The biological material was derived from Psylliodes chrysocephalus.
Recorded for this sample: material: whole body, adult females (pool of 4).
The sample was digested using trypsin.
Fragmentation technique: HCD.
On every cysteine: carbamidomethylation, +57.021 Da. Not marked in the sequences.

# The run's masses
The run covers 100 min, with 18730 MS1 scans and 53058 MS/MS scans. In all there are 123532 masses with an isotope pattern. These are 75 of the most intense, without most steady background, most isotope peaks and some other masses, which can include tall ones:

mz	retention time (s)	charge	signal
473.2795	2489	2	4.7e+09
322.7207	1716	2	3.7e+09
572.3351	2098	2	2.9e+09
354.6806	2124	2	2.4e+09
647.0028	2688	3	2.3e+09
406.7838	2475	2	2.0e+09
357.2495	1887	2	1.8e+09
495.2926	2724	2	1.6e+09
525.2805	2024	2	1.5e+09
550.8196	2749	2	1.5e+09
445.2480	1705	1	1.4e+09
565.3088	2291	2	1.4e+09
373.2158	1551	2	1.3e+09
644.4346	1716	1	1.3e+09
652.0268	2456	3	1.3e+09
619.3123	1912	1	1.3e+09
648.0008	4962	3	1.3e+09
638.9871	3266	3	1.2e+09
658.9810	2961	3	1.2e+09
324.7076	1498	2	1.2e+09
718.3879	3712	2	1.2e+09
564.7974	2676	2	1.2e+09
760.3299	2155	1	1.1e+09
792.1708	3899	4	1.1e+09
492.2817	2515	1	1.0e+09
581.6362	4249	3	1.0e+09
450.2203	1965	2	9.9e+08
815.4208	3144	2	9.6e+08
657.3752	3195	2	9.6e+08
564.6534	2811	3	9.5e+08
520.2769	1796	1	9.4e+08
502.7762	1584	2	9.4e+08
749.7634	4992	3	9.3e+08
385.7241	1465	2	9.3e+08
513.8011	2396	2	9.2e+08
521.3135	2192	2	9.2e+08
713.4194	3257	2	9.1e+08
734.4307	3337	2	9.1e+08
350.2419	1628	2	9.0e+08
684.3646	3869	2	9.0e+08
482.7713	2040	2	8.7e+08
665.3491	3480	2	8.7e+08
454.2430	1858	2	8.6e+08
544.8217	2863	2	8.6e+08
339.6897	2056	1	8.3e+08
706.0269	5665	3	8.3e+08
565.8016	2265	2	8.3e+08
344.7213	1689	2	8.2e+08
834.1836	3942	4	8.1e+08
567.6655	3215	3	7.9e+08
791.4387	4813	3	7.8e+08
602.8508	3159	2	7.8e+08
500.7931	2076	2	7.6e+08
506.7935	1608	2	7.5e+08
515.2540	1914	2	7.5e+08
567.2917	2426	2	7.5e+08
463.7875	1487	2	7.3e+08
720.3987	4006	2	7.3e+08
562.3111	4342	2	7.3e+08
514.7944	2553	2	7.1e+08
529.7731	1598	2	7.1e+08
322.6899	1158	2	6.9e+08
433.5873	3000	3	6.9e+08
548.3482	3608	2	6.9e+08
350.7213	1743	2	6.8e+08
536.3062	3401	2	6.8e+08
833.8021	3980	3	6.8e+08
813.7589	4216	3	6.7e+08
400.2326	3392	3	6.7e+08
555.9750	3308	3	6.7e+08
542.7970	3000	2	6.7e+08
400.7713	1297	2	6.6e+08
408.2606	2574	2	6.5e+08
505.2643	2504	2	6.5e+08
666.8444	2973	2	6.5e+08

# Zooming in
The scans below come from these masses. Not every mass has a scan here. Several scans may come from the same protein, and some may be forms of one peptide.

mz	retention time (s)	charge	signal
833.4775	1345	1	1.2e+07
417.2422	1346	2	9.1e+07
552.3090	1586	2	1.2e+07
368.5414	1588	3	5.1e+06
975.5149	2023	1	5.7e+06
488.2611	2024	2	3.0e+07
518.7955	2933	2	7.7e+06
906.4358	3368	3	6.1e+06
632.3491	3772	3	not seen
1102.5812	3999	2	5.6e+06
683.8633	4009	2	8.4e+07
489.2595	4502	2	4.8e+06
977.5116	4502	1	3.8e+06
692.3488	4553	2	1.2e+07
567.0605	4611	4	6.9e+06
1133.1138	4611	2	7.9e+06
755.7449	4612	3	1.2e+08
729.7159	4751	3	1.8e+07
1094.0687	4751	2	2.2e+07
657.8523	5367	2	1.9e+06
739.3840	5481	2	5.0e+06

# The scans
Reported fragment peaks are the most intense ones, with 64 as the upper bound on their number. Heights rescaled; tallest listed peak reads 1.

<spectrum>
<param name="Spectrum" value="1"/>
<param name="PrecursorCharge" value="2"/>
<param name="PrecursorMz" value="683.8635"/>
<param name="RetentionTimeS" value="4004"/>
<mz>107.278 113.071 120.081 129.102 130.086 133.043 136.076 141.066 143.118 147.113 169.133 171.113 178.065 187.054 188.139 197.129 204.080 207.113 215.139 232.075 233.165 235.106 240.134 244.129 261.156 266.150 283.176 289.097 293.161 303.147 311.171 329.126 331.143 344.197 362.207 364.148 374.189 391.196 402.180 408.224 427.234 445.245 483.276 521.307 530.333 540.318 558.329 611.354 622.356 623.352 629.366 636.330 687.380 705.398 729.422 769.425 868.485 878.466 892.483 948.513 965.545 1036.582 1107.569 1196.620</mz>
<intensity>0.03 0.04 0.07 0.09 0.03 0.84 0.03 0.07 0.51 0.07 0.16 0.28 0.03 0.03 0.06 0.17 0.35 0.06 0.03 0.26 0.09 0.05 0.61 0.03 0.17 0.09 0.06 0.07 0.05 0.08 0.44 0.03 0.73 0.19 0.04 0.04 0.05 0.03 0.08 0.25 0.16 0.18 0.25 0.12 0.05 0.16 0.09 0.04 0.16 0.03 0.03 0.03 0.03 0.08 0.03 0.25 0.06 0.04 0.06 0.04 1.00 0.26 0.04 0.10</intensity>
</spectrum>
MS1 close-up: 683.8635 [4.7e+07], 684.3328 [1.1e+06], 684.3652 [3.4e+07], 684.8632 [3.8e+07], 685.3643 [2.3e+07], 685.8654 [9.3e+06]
Putative peptide: GLCAPVFTIFNK [99%]
From: N-acetylneuraminate lyase (PSYICH_LOCUS7811, A0A9P0CSU4)
Explained peaks: y1 (147.113); y2 (261.156); y3 (408.224); y4 (521.307); y5 (622.356); y6 (769.425); y7 (868.485); y8 (965.545); y8++ (483.276); y9 (1036.582); y10 (1196.620); b2 (171.113); b3 (331.143); b4 (402.180); y1-H2O (129.102); y1-NH3 (130.086); y2-NH3 (244.129); y3-NH3 (391.196); y8-NH3 (948.513); a2 (143.118); a3 (303.147); a4 (374.189); internal PV-CO (169.133); internal PV (197.129); internal CA-CO (204.080); internal TI (215.139); internal CA (232.075); internal CAP (329.126); internal PVF (344.197); internal FTI (362.207); internal PVFT (445.245); internal PVFTI (558.329); internal PVFTIF (705.398); immonium F (120.081); immonium C(cam) (133.043)

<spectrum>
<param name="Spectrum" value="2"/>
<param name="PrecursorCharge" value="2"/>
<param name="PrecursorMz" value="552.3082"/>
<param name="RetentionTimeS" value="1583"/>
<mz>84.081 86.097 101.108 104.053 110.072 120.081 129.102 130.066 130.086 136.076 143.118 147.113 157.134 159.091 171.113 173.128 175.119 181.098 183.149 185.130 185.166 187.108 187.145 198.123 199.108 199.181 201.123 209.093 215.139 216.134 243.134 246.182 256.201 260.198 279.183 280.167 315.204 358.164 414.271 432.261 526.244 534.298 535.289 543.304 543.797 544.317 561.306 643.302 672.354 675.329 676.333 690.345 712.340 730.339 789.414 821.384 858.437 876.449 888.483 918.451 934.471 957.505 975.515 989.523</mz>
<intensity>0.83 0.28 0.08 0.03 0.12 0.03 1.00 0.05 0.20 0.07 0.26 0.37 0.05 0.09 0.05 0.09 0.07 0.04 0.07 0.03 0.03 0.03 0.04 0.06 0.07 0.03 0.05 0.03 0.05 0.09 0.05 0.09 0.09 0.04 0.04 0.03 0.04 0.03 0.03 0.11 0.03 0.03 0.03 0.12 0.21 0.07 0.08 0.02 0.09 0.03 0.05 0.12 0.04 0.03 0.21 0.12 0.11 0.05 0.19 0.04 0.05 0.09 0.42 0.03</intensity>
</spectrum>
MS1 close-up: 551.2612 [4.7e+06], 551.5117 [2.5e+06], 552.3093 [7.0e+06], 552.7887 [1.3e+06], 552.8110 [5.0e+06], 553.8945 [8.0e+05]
Putative peptide: KSVVEEWVK [99%]
From: N-acetylneuraminate lyase (PSYICH_LOCUS7811, A0A9P0CSU4)
Explained peaks: y1 (147.113); y2 (246.182); y3 (432.261); y4 (561.306); y5 (690.345); y6 (789.414); y7 (888.483); y8 (975.515); b2 (216.134); b3 (315.204); b4 (414.271); b6 (672.354); b7 (858.437); b8 (957.505); y1-H2O (129.102); y1-NH3 (130.086); b2-H2O (198.123); b2-NH3 (199.108); a1 (101.108); precursor-NH3++ (543.797); internal SV (187.108); internal VEE (358.164); immonium K-NH3 (84.081); immonium W (159.091)

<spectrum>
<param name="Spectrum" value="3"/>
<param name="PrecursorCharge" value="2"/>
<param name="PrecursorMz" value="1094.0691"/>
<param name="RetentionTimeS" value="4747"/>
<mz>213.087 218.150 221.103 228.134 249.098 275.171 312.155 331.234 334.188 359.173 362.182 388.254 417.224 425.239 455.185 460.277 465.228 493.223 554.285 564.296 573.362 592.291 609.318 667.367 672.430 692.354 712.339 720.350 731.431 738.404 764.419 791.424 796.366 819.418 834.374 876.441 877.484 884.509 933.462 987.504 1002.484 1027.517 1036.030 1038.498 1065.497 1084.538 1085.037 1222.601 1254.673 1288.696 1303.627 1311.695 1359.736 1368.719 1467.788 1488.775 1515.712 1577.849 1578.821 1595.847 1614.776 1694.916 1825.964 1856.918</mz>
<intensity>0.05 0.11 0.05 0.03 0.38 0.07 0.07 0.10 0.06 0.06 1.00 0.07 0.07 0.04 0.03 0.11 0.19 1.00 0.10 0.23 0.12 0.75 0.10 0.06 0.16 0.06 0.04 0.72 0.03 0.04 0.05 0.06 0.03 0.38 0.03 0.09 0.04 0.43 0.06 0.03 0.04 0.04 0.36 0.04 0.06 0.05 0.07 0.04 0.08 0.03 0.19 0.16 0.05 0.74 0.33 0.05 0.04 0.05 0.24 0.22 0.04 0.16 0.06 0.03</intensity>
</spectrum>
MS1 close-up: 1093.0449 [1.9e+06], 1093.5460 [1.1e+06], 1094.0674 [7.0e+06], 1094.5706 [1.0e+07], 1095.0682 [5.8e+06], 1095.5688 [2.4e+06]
Putative peptide: (pyro)-QHLMVQVGGCPLPDVLELAK [99%]
From: N-acetylneuraminate lyase (PSYICH_LOCUS7811, A0A9P0CSU4)
Explained peaks: y2 (218.150); y3 (331.234); y4 (460.277); y5 (573.362); y6 (672.430); y8 (884.509); y11 (1254.673); y12 (1311.695); y13 (1368.719); y14 (1467.788); y15 (1595.847); y16 (1694.916); y17 (1825.964); b2 (249.098); b3 (362.182); b4 (493.223); b5 (592.291); b6 (720.350); b7 (819.418); b8 (876.441); b9 (933.462); b12 (1303.627); b14 (1515.712); b15 (1614.776); b17 (1856.918); y15-H2O (1577.849); y15-NH3 (1578.821); a2 (221.103); a3 (334.188); a4 (465.228); a5 (564.296); a6 (692.354); a7 (791.424); internal VQ (228.134); internal PDV (312.155); internal MVQ (359.173); internal LPDV (425.239); internal PDVLE (554.285); internal PDVLEL (667.367)
Likely also present: DPNQDKEAQEWIETILGAK/2 at m/z 1093.04, with b2 (213.087); y3 (275.171); y4 (388.254); b4 (455.185); y7 (731.431)

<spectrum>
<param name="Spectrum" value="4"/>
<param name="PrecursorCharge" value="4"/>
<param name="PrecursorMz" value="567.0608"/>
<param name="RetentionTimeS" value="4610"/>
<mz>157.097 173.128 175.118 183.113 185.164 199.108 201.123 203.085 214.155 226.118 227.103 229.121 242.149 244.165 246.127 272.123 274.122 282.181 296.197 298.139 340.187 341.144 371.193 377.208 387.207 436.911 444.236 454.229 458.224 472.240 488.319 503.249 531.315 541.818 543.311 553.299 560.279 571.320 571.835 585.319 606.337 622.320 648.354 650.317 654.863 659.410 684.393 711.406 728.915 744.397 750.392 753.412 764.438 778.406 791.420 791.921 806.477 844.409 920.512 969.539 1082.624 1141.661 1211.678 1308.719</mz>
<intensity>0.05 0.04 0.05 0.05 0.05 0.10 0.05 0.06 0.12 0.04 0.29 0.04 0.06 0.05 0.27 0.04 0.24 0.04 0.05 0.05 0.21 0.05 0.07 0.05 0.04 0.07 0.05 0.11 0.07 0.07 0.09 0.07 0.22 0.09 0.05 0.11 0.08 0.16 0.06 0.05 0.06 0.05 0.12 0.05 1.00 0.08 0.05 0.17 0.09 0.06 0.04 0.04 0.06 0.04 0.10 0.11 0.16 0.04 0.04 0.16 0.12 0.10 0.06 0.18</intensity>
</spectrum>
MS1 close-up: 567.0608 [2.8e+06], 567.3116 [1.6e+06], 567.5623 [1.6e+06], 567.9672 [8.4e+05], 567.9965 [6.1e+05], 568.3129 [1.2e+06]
Putative peptide: VGVDSILCLPELYFKPSTVK [99%]
From: N-acetylneuraminate lyase (PSYICH_LOCUS7811, A0A9P0CSU4)
Explained peaks: y5 (531.315); y6 (659.410); y7 (806.477); y8 (969.539); y9 (1082.624); y9++ (541.818); y10 (1211.678); y10++ (606.337); y11 (1308.719); y11++ (654.863); y11+++ (436.911); y12++ (711.406); y13++ (791.420); b2 (157.097); b4 (371.193); b5 (458.224); b7 (684.393); b6-H2O (553.299); internal SI-CO (173.128); internal SI-H2O (183.113); internal PE-CO (199.108); internal SI (201.123); internal PE (227.103); internal LC-CO (246.127); internal GVD (272.123); internal LC (274.122); internal LPE (340.187); internal ILC (387.207); internal PELY (503.249); internal PELYF (650.317); y13++ iso1 (791.921)

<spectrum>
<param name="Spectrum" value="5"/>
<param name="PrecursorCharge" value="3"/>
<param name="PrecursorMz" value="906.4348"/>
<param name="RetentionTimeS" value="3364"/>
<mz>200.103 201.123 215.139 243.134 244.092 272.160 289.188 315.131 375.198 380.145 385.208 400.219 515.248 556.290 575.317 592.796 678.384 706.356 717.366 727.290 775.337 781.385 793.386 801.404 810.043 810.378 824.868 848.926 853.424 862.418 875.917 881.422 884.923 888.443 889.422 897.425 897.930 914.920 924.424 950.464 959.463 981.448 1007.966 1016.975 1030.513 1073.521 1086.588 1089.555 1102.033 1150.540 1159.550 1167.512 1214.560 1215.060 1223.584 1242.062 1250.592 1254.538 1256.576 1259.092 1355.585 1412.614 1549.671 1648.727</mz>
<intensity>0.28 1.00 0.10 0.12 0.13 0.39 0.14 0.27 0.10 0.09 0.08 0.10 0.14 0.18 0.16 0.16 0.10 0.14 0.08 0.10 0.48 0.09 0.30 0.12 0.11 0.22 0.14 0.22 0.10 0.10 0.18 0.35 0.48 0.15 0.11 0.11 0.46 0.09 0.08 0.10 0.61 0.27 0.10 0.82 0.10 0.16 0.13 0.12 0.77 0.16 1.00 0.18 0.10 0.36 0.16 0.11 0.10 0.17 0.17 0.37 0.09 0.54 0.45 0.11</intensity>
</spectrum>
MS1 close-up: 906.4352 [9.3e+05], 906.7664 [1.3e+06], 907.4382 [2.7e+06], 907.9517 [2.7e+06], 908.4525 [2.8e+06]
Putative peptide: SLAQN(deam)GIDGVLVHGTSGEGMSMTVAER [99%]
From: N-acetylneuraminate lyase (PSYICH_LOCUS7811, A0A9P0CSU4)
Explained peaks: y3 (375.198); y5 (575.317); y6 (706.356); y7 (793.386); y8 (924.424); y9 (981.448); y11 (1167.512); y12 (1254.538); y13 (1355.585); y14 (1412.614); y15 (1549.671); y15++ (775.337); y16 (1648.727); y16++ (824.868); y17++ (881.422); y19++ (959.463); y20++ (1016.975); y21++ (1073.521); y22++ (1102.033); y23++ (1159.550); y24++ (1223.584); y25++ (1259.092); b2 (201.123); b3 (272.160); b4 (400.219); b5 (515.248); b19++ (897.425); y19-H2O++ (950.464); y20-H2O++ (1007.966); y23-H2O++ (1150.540); y24-H2O++ (1214.560); y24-NH3++ (1215.060); y25-NH3++ (1250.592); b19-H2O++ (888.443); internal AQ (200.103); internal QN(deam) (244.092); internal AQN(deam) (315.131); internal IDGV (385.208)

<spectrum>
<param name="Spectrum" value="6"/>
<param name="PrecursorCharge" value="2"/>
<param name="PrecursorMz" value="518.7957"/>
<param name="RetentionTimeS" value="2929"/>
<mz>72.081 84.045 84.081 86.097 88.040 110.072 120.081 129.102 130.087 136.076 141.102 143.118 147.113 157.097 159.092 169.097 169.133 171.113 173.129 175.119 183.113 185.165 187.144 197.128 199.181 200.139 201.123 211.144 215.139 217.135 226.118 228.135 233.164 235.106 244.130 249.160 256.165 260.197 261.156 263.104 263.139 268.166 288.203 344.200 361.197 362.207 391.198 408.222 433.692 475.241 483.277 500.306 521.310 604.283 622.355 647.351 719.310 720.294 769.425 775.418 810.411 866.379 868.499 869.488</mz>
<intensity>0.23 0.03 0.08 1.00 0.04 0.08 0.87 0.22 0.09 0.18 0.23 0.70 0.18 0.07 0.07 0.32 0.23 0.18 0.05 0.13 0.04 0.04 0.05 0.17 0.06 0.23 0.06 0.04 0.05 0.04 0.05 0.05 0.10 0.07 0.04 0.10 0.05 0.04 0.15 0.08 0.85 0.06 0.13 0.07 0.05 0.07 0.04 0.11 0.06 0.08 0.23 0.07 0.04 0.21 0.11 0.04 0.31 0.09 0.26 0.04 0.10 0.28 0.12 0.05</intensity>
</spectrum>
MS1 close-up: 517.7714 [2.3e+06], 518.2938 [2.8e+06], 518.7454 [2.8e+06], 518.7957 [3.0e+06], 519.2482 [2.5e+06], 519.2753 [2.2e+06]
Compared with scan 1, this peptide measures about 330.14 Da lighter. Shared peaks include scan 1's y1, y2, y3, y4, y5, y6, y7 and y8++.
Putative peptide: APVFTIFNK [99%]
From: N-acetylneuraminate lyase (PSYICH_LOCUS7811, A0A9P0CSU4)
Explained peaks: y1 (147.113); y2 (261.156); y3 (408.222); y4 (521.310); y5 (622.355); y6 (769.425); y7 (868.499); y8++ (483.277); b2 (169.097); b3 (268.166); y1-H2O (129.102); y1-NH3 (130.087); y2-NH3 (244.130); y3-NH3 (391.198); a2 (141.102); internal PV-CO (169.133); internal TI-CO (187.144); internal PV (197.128); internal TI (215.139); internal PVF (344.200); internal FTI (362.207); immonium V (72.081); immonium K-NH3 (84.081); immonium L/I (86.097); immonium F (120.081)

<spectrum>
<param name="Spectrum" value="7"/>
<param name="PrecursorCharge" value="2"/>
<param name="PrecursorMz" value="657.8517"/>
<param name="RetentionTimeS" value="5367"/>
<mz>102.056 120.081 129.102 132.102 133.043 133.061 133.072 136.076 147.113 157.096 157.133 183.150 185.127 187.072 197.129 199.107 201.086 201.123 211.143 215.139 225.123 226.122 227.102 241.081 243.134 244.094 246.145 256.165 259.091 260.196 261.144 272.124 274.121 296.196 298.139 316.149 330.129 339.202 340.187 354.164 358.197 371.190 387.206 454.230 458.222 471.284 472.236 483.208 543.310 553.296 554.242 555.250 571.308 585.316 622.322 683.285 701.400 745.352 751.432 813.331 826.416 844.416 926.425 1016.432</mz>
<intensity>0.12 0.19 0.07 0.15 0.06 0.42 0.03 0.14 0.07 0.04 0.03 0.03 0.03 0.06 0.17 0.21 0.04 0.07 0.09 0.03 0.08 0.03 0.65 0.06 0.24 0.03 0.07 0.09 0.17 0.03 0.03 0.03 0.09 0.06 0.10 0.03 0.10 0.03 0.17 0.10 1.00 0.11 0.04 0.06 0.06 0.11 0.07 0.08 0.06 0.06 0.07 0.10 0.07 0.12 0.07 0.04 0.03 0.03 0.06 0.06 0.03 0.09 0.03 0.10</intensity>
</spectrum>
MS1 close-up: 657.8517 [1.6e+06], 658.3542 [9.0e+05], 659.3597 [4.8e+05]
Compared with scan 4, this peptide measures about 950.53 Da lighter. Recurring here: that scan's b2, b4 and b5. Moved by the same mass: scan 4's y9 to 132.102 (y1 here), y11 to 358.197 (y3 here).
Putative peptide: VGVDSILCLPEL [99%]
From: N-acetylneuraminate lyase (PSYICH_LOCUS7811, A0A9P0CSU4)
Explained peaks: y1 (132.102); y2 (261.144); y3 (358.197); y4 (471.284); b2 (157.096); b3 (256.165); b4 (371.190); b5 (458.222); b6 (571.308); b8 (844.416); y2-H2O (243.134); y3-H2O (340.187); b6-H2O (553.296); b8-H2O (826.416); a2 (129.102); a6 (543.310); internal GVD (272.124); internal DSI-H2O (298.139); internal DSI (316.149); internal ILC (387.206); immonium E (102.056); immonium C(cam) (133.043)

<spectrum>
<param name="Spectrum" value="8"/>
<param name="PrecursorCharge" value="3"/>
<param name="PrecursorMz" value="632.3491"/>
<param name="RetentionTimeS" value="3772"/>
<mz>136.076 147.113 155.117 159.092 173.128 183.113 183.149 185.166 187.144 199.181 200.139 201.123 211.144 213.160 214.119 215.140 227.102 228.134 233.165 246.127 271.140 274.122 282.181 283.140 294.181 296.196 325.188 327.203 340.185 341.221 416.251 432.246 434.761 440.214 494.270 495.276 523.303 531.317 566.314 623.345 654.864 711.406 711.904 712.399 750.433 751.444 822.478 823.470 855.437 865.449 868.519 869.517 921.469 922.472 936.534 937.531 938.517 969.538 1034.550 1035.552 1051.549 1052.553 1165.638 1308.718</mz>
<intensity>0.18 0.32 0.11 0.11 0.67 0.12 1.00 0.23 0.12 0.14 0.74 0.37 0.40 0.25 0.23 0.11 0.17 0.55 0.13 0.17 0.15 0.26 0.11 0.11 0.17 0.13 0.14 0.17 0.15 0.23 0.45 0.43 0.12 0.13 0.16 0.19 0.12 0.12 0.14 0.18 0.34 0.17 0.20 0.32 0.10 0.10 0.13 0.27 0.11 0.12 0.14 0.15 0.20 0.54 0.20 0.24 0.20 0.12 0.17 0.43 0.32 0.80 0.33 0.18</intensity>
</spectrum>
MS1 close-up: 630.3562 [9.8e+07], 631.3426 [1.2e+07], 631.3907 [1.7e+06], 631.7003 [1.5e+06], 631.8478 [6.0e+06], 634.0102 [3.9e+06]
Against scan 4, this peptide measures about 370.19 Da lighter. The peaks in common include that scan's y5, y8, y11, y11++ and y12++.
Putative peptide: SILCLPELYFKPSTVK [85%]
From: N-acetylneuraminate lyase (PSYICH_LOCUS7811, A0A9P0CSU4)
Explained peaks: y1 (147.113); y5 (531.317); y8 (969.538); y11 (1308.718); y11++ (654.864); y12++ (711.406); b2 (201.123); y4-H2O (416.251); b2-H2O (183.113); b3-H2O (296.196); a2 (173.128); internal LPE (340.185); immonium Y (136.076); y12++ iso1 (711.904); y12++ iso2 (712.399)

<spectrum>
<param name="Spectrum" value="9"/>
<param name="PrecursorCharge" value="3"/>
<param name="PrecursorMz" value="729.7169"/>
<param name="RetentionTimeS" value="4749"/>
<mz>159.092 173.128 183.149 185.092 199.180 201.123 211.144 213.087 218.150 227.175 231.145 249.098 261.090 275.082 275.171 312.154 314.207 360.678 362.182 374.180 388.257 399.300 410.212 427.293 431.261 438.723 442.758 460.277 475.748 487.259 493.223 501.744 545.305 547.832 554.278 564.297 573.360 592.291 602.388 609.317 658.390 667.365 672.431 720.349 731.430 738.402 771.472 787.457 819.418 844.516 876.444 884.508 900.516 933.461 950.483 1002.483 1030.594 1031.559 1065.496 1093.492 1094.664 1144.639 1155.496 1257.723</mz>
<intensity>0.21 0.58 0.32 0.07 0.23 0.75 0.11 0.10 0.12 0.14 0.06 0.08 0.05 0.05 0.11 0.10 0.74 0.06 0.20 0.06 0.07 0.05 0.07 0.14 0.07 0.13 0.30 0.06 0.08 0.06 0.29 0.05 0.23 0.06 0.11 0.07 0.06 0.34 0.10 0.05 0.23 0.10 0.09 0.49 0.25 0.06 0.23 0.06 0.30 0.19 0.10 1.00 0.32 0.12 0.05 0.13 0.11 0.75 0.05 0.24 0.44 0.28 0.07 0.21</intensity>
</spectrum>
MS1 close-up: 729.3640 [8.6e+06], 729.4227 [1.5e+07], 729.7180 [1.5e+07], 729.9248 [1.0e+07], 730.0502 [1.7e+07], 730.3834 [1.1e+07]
Same neutral mass as scan 3, in a different charge state and at about the same time. Recurring here: scan 3's b7, b8, b9, y2, y4, y5, y6 and y8.
Putative peptide: (pyro)-QHLMVQVGGCPLPDVLELAK [99%]
From: N-acetylneuraminate lyase (PSYICH_LOCUS7811, A0A9P0CSU4)
Explained peaks: y2 (218.150); y4 (460.277); y5 (573.360); y6 (672.431); y7 (787.457); y8 (884.508); y8++ (442.758); y10++ (547.832); b2 (249.098); b3 (362.182); b4 (493.223); b5 (592.291); b6 (720.349); b6++ (360.678); b7 (819.418); b7++ (410.212); b8 (876.444); b8++ (438.723); b9 (933.461); b10 (1093.492); y2-NH3 (201.123); y3-NH3 (314.207); a5 (564.297); a10 (1065.496); internal PL-CO (183.149); internal PD-CO (185.092); internal PL (211.144); internal PD (213.087); internal GGC (275.082); internal PDV (312.154); internal PDVLEL (667.365)
Likely also present: TVLIMELINNVAK/2 at m/z 729.42, with b4 (427.293); y4 (431.261); y5 (545.305); y6 (658.390); y7 (771.472); y8 (900.516); y9 (1031.559); y10 (1144.639); y11 (1257.723)

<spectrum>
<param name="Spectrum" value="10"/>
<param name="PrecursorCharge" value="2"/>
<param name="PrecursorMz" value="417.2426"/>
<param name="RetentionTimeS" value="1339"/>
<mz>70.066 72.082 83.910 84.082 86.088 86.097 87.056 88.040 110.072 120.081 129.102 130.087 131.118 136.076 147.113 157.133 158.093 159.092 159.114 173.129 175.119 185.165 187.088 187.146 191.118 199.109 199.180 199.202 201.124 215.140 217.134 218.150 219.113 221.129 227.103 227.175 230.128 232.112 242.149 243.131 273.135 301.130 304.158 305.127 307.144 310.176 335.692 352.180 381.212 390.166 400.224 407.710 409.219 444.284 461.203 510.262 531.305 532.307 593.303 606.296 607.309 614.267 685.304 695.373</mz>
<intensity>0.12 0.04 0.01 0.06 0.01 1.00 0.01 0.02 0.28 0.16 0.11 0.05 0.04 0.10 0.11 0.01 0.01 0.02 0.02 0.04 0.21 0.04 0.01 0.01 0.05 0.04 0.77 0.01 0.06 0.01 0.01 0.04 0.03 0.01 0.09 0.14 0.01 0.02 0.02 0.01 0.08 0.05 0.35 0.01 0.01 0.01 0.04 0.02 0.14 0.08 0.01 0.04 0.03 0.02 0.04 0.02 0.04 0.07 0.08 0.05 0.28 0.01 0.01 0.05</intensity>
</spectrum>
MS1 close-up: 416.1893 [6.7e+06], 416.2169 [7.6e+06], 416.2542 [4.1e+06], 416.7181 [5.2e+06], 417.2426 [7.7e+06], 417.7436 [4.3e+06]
Putative peptide: LIPEYAK [95%]
From: N-acetylneuraminate lyase (PSYICH_LOCUS7811, A0A9P0CSU4)
Explained peaks: y1 (147.113); y2 (218.150); y3 (381.212); y5 (607.309); y5++ (304.158); b2 (227.175); y1-H2O (129.102); y1-NH3 (130.087); y2-NH3 (201.124); a2 (199.180); internal PE-CO (199.109); internal PE (227.103); internal PEY (390.166); internal PEYA (461.203); immonium P (70.066); immonium K-NH3 (84.082); immonium L/I (86.097); immonium Y (136.076)

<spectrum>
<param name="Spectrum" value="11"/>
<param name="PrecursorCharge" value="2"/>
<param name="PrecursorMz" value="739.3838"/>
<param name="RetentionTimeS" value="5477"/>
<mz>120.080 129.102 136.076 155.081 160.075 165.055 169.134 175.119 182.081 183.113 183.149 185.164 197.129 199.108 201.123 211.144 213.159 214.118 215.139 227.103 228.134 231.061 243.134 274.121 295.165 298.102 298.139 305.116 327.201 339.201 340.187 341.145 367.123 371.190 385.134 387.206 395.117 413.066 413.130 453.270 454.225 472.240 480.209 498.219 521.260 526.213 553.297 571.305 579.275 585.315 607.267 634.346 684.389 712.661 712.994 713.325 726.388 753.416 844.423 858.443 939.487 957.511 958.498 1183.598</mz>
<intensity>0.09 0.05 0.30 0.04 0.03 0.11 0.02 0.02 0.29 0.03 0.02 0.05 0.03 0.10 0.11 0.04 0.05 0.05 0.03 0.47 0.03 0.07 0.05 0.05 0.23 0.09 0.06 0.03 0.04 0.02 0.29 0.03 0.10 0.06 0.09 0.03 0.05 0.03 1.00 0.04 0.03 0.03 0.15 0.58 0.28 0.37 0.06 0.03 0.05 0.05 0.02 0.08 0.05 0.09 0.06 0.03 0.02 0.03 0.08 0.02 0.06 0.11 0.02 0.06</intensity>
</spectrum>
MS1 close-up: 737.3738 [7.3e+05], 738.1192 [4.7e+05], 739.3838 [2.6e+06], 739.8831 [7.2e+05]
Against scan 7, this peptide measures about 163.06 Da heavier. Shared peaks include scan 7's b4, b6 and b8. Shifted by that mass: that scan's y1 to 295.165 (y2 here), y3 to 521.260 (y4 here), y4 to 634.346 (y5 here).
Putative peptide: VGVDSILCLPELY [99%]
From: N-acetylneuraminate lyase (PSYICH_LOCUS7811, A0A9P0CSU4)
Explained peaks: y1 (182.081); y2 (295.165); y4 (521.260); y5 (634.346); b4 (371.190); b6 (571.305); b7 (684.389); b8 (844.423); b9 (957.511); b11 (1183.598); b6-H2O (553.297); b9-H2O (939.487); a2 (129.102); internal LPE (340.187); internal ILC (387.206); internal LPEL (453.270); immonium Y (136.076)

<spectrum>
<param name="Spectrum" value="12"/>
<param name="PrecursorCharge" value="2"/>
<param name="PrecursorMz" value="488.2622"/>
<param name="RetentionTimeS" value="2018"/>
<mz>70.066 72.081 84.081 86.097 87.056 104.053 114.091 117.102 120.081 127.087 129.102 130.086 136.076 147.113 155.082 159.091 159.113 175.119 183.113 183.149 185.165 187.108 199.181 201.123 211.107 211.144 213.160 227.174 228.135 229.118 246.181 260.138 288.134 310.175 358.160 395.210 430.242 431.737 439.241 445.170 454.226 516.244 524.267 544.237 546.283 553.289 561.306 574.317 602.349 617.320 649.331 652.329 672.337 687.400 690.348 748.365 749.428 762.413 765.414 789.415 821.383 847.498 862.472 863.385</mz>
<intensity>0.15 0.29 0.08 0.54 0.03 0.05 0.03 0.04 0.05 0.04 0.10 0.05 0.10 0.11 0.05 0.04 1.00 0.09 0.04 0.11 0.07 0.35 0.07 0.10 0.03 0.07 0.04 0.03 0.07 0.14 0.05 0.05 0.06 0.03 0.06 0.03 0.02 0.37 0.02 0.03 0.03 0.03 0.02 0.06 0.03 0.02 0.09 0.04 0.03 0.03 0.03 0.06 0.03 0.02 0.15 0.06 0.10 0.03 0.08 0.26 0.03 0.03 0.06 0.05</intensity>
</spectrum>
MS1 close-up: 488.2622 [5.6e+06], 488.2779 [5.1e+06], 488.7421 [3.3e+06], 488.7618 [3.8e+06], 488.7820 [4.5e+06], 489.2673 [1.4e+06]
Compared with scan 2, the neutral mass is about 128.09 Da lighter. Recurring here: that scan's y1, y2, y4, y5 and y6. Moved by the same mass: that scan's b3 to 187.108 (b2 here).
Putative peptide: SVVEEWVK [85%]
From: N-acetylneuraminate lyase (PSYICH_LOCUS7811, A0A9P0CSU4)
Explained peaks: y1 (147.113); y2 (246.181); y4 (561.306); y5 (690.348); y6 (789.415); y6++ (395.210); b2 (187.108); y1-H2O (129.102); y1-NH3 (130.086); y5-H2O (672.337); a2 (159.113); internal VE-CO (201.123); internal VE-H2O (211.107); internal VE (229.118); internal VEE (358.160); internal EEW (445.170); internal VEEW (544.237); immonium V (72.081); immonium K-NH3 (84.081); immonium W (159.091)

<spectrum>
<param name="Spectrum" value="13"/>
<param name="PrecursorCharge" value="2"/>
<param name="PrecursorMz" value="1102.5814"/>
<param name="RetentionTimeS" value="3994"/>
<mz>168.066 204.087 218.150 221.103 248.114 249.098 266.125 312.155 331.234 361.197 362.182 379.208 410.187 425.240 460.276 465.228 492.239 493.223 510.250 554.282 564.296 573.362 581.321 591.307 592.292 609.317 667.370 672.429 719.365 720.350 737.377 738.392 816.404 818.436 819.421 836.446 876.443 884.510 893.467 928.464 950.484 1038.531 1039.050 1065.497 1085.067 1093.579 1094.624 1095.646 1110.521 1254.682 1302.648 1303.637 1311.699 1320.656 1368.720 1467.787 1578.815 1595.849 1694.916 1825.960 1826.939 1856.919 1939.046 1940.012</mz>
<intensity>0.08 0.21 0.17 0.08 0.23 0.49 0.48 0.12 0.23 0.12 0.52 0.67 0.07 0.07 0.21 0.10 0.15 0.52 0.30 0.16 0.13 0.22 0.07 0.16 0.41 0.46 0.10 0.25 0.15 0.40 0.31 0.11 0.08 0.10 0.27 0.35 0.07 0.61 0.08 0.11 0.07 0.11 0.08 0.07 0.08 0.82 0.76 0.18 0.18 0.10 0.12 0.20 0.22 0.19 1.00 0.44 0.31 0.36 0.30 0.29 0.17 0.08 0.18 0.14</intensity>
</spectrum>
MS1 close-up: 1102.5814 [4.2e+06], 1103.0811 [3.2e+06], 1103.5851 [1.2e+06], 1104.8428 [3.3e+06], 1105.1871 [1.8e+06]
Compared with scan 9, this peptide measures about 17.02 Da heavier. Recurring here: that scan's y2, y4, y5, y6 and y8. Shifted by that mass: that scan's b2 to 266.125, b3 to 379.208, b4 to 510.250, b5 to 609.317, b6 to 737.377.
Putative peptide: QHLMVQVGGCPLPDVLELAK [99%]
From: N-acetylneuraminate lyase (PSYICH_LOCUS7811, A0A9P0CSU4)
Explained peaks: y2 (218.150); y3 (331.234); y4 (460.276); y5 (573.362); y6 (672.429); y8 (884.510); y11 (1254.682); y12 (1311.699); y13 (1368.720); y14 (1467.787); y15 (1595.849); y16 (1694.916); y17 (1825.960); y18 (1939.046); b2 (266.125); b3 (379.208); b4 (510.250); b5 (609.317); b6 (737.377); b7 (836.446); b8 (893.467); b9 (950.484); b10 (1110.521); b12 (1320.656); b15++ (816.404); y15-NH3 (1578.815); b2-H2O (248.114); b2-NH3 (249.098); b3-H2O (361.197); b3-NH3 (362.182); b4-H2O (492.239); b4-NH3 (493.223); b5-H2O (591.307); b5-NH3 (592.292); b6-H2O (719.365); b6-NH3 (720.350); b7-H2O (818.436); b7-NH3 (819.421); b8-NH3 (876.443); b12-H2O (1302.648); b12-NH3 (1303.637); b17-NH3 (1856.919); b17-H2O++ (928.464); a5 (581.321); precursor-H2O++ (1093.579); internal PDV (312.155); internal LPDV (425.240); internal PDVLE (554.282); internal PDVLEL (667.370)

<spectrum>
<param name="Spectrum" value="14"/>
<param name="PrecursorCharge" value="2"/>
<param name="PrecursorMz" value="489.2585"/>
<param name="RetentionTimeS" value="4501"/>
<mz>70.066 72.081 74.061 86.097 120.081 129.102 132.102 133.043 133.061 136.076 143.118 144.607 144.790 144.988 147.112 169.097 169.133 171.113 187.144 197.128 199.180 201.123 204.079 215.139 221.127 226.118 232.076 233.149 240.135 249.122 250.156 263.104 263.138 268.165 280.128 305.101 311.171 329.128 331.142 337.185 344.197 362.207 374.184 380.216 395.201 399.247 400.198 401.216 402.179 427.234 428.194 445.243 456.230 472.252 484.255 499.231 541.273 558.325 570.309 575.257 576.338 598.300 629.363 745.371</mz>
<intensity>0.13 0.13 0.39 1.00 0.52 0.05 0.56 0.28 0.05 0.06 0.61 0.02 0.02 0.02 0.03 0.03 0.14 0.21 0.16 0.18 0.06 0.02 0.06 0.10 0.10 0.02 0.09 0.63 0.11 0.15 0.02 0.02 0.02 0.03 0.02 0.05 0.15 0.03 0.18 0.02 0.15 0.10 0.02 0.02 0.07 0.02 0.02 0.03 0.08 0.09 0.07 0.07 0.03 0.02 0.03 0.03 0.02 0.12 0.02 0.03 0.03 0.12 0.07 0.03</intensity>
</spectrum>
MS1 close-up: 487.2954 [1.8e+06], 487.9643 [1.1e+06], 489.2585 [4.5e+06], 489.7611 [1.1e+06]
Compared with scan 1, the neutral mass is about 389.21 Da lighter. Shared peaks include scan 1's b2, b3 and b4. Shifted by that mass: that scan's y4 to 132.102 (y1 here), y5 to 233.149 (y2 here), y6 to 380.216 (y3 here), y8 to 576.338 (y5 here).
Putative peptide: GLCAPVFTI [99%]
From: N-acetylneuraminate lyase (PSYICH_LOCUS7811, A0A9P0CSU4)
Explained peaks: y1 (132.102); y2 (233.149); y3 (380.216); y5 (576.338); b2 (171.113); b3 (331.142); b4 (402.179); b5 (499.231); b6 (598.300); b7 (745.371); y2-H2O (215.139); y3-H2O (362.207); y5-H2O (558.325); y6-H2O (629.363); a2 (143.118); a4 (374.184); a6 (570.309); internal AP (169.097); internal PV-CO (169.133); internal PV (197.128); internal CA-CO (204.079); internal FT-CO (221.127); internal CA (232.076); internal FT (249.122); internal APV (268.165); internal CAP (329.128); internal PVF (344.197); internal CAPV (428.194); internal PVFT (445.243); immonium P (70.066); immonium V (72.081); immonium T (74.061); immonium L/I (86.097); immonium F (120.081); immonium C(cam) (133.043)

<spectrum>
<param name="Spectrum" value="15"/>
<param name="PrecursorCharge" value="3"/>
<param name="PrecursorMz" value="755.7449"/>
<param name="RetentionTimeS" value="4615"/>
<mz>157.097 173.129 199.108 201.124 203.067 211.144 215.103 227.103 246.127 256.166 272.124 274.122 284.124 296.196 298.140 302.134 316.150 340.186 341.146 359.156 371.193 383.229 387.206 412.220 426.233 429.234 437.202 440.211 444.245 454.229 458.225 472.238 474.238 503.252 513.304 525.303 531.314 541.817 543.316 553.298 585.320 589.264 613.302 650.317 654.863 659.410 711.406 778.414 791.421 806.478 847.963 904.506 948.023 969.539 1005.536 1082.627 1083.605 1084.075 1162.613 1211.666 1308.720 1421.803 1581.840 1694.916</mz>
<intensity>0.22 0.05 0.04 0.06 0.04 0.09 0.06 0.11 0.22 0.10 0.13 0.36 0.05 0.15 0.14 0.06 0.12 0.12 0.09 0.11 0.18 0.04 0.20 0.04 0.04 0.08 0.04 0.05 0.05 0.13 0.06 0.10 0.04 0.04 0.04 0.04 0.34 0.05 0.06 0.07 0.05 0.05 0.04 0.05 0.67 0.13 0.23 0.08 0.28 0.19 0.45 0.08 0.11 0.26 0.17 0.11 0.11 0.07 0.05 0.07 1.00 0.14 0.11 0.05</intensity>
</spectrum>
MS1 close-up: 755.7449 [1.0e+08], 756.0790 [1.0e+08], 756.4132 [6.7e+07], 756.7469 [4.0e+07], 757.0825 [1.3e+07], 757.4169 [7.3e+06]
The same neutral mass as scan 4, at another charge and at about the same time. Shared peaks include scan 4's y8, y9, y9++, y10, y11, y11++, y12++ and y13++.
Putative peptide: VGVDSILCLPELYFKPSTVK [99%]
From: N-acetylneuraminate lyase (PSYICH_LOCUS7811, A0A9P0CSU4)
Explained peaks: y5 (531.314); y6 (659.410); y7 (806.478); y8 (969.539); y9 (1082.627); y9++ (541.817); y10 (1211.666); y11 (1308.720); y11++ (654.863); y12 (1421.803); y12++ (711.406); y13 (1581.840); y13++ (791.421); y14 (1694.916); y14++ (847.963); y15++ (904.506); y16++ (948.023); y17++ (1005.536); b2 (157.097); b3 (256.166); b4 (371.193); b5 (458.225); y5-H2O (513.304); b5-H2O (440.211); b6-H2O (553.298); internal SI-CO (173.129); internal PE-CO (199.108); internal SI (201.124); internal DS (203.067); internal LP (211.144); internal VD (215.103); internal PE (227.103); internal LC-CO (246.127); internal GVD (272.124); internal LC (274.122); internal VDS-H2O (284.124); internal DSI-H2O (298.140); internal VDS (302.134); internal DSI (316.150); internal LPE (340.186); internal GVDS (359.156); internal ILC (387.206); internal DSIL (429.234); internal SILC (474.238); internal PELY (503.252); internal PELYF (650.317); internal PELYFK (778.414)

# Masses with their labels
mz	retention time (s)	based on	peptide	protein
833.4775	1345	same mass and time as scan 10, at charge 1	LIPEYAK	N-acetylneuraminate lyase (A0A9P0CSU4)
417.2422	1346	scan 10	LIPEYAK	N-acetylneuraminate lyase (A0A9P0CSU4)
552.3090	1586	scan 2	KSVVEEWVK	N-acetylneuraminate lyase (A0A9P0CSU4)
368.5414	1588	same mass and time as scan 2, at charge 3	KSVVEEWVK	N-acetylneuraminate lyase (A0A9P0CSU4)
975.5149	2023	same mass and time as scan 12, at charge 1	SVVEEWVK	N-acetylneuraminate lyase (A0A9P0CSU4)
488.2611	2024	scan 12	SVVEEWVK	N-acetylneuraminate lyase (A0A9P0CSU4)
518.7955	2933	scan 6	APVFTIFNK	N-acetylneuraminate lyase (A0A9P0CSU4)
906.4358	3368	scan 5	SLAQN(deam)GIDGVLVHGTSGEGMSMTVAER	N-acetylneuraminate lyase (A0A9P0CSU4)
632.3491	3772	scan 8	SILCLPELYFKPSTVK	N-acetylneuraminate lyase (A0A9P0CSU4)
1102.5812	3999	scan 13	QHLMVQVGGCPLPDVLELAK	N-acetylneuraminate lyase (A0A9P0CSU4)
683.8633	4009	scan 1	GLCAPVFTIFNK	N-acetylneuraminate lyase (A0A9P0CSU4)
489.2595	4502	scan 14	GLCAPVFTI	N-acetylneuraminate lyase (A0A9P0CSU4)
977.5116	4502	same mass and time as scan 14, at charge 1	GLCAPVFTI	N-acetylneuraminate lyase (A0A9P0CSU4)
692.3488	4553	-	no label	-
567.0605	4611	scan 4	VGVDSILCLPELYFKPSTVK	N-acetylneuraminate lyase (A0A9P0CSU4)
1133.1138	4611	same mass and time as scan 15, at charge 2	VGVDSILCLPELYFKPSTVK	N-acetylneuraminate lyase (A0A9P0CSU4)
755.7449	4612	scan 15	VGVDSILCLPELYFKPSTVK	N-acetylneuraminate lyase (A0A9P0CSU4)
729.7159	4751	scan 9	(pyro)-QHLMVQVGGCPLPDVLELAK	N-acetylneuraminate lyase (A0A9P0CSU4)
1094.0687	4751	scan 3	(pyro)-QHLMVQVGGCPLPDVLELAK	N-acetylneuraminate lyase (A0A9P0CSU4)
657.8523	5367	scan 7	VGVDSILCLPEL	N-acetylneuraminate lyase (A0A9P0CSU4)
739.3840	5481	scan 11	VGVDSILCLPELY	N-acetylneuraminate lyase (A0A9P0CSU4)

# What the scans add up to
- Scans 1, 2, 3, 4, 5, 6, 7, 8, 9, 10, 11, 12, 13, 14 and 15: 12 peptides of N-acetylneuraminate lyase (PSYICH_LOCUS7811, A0A9P0CSU4). These scans cover residues 8-19, 27-69, 76-95 and 100-119 of its 302 residues.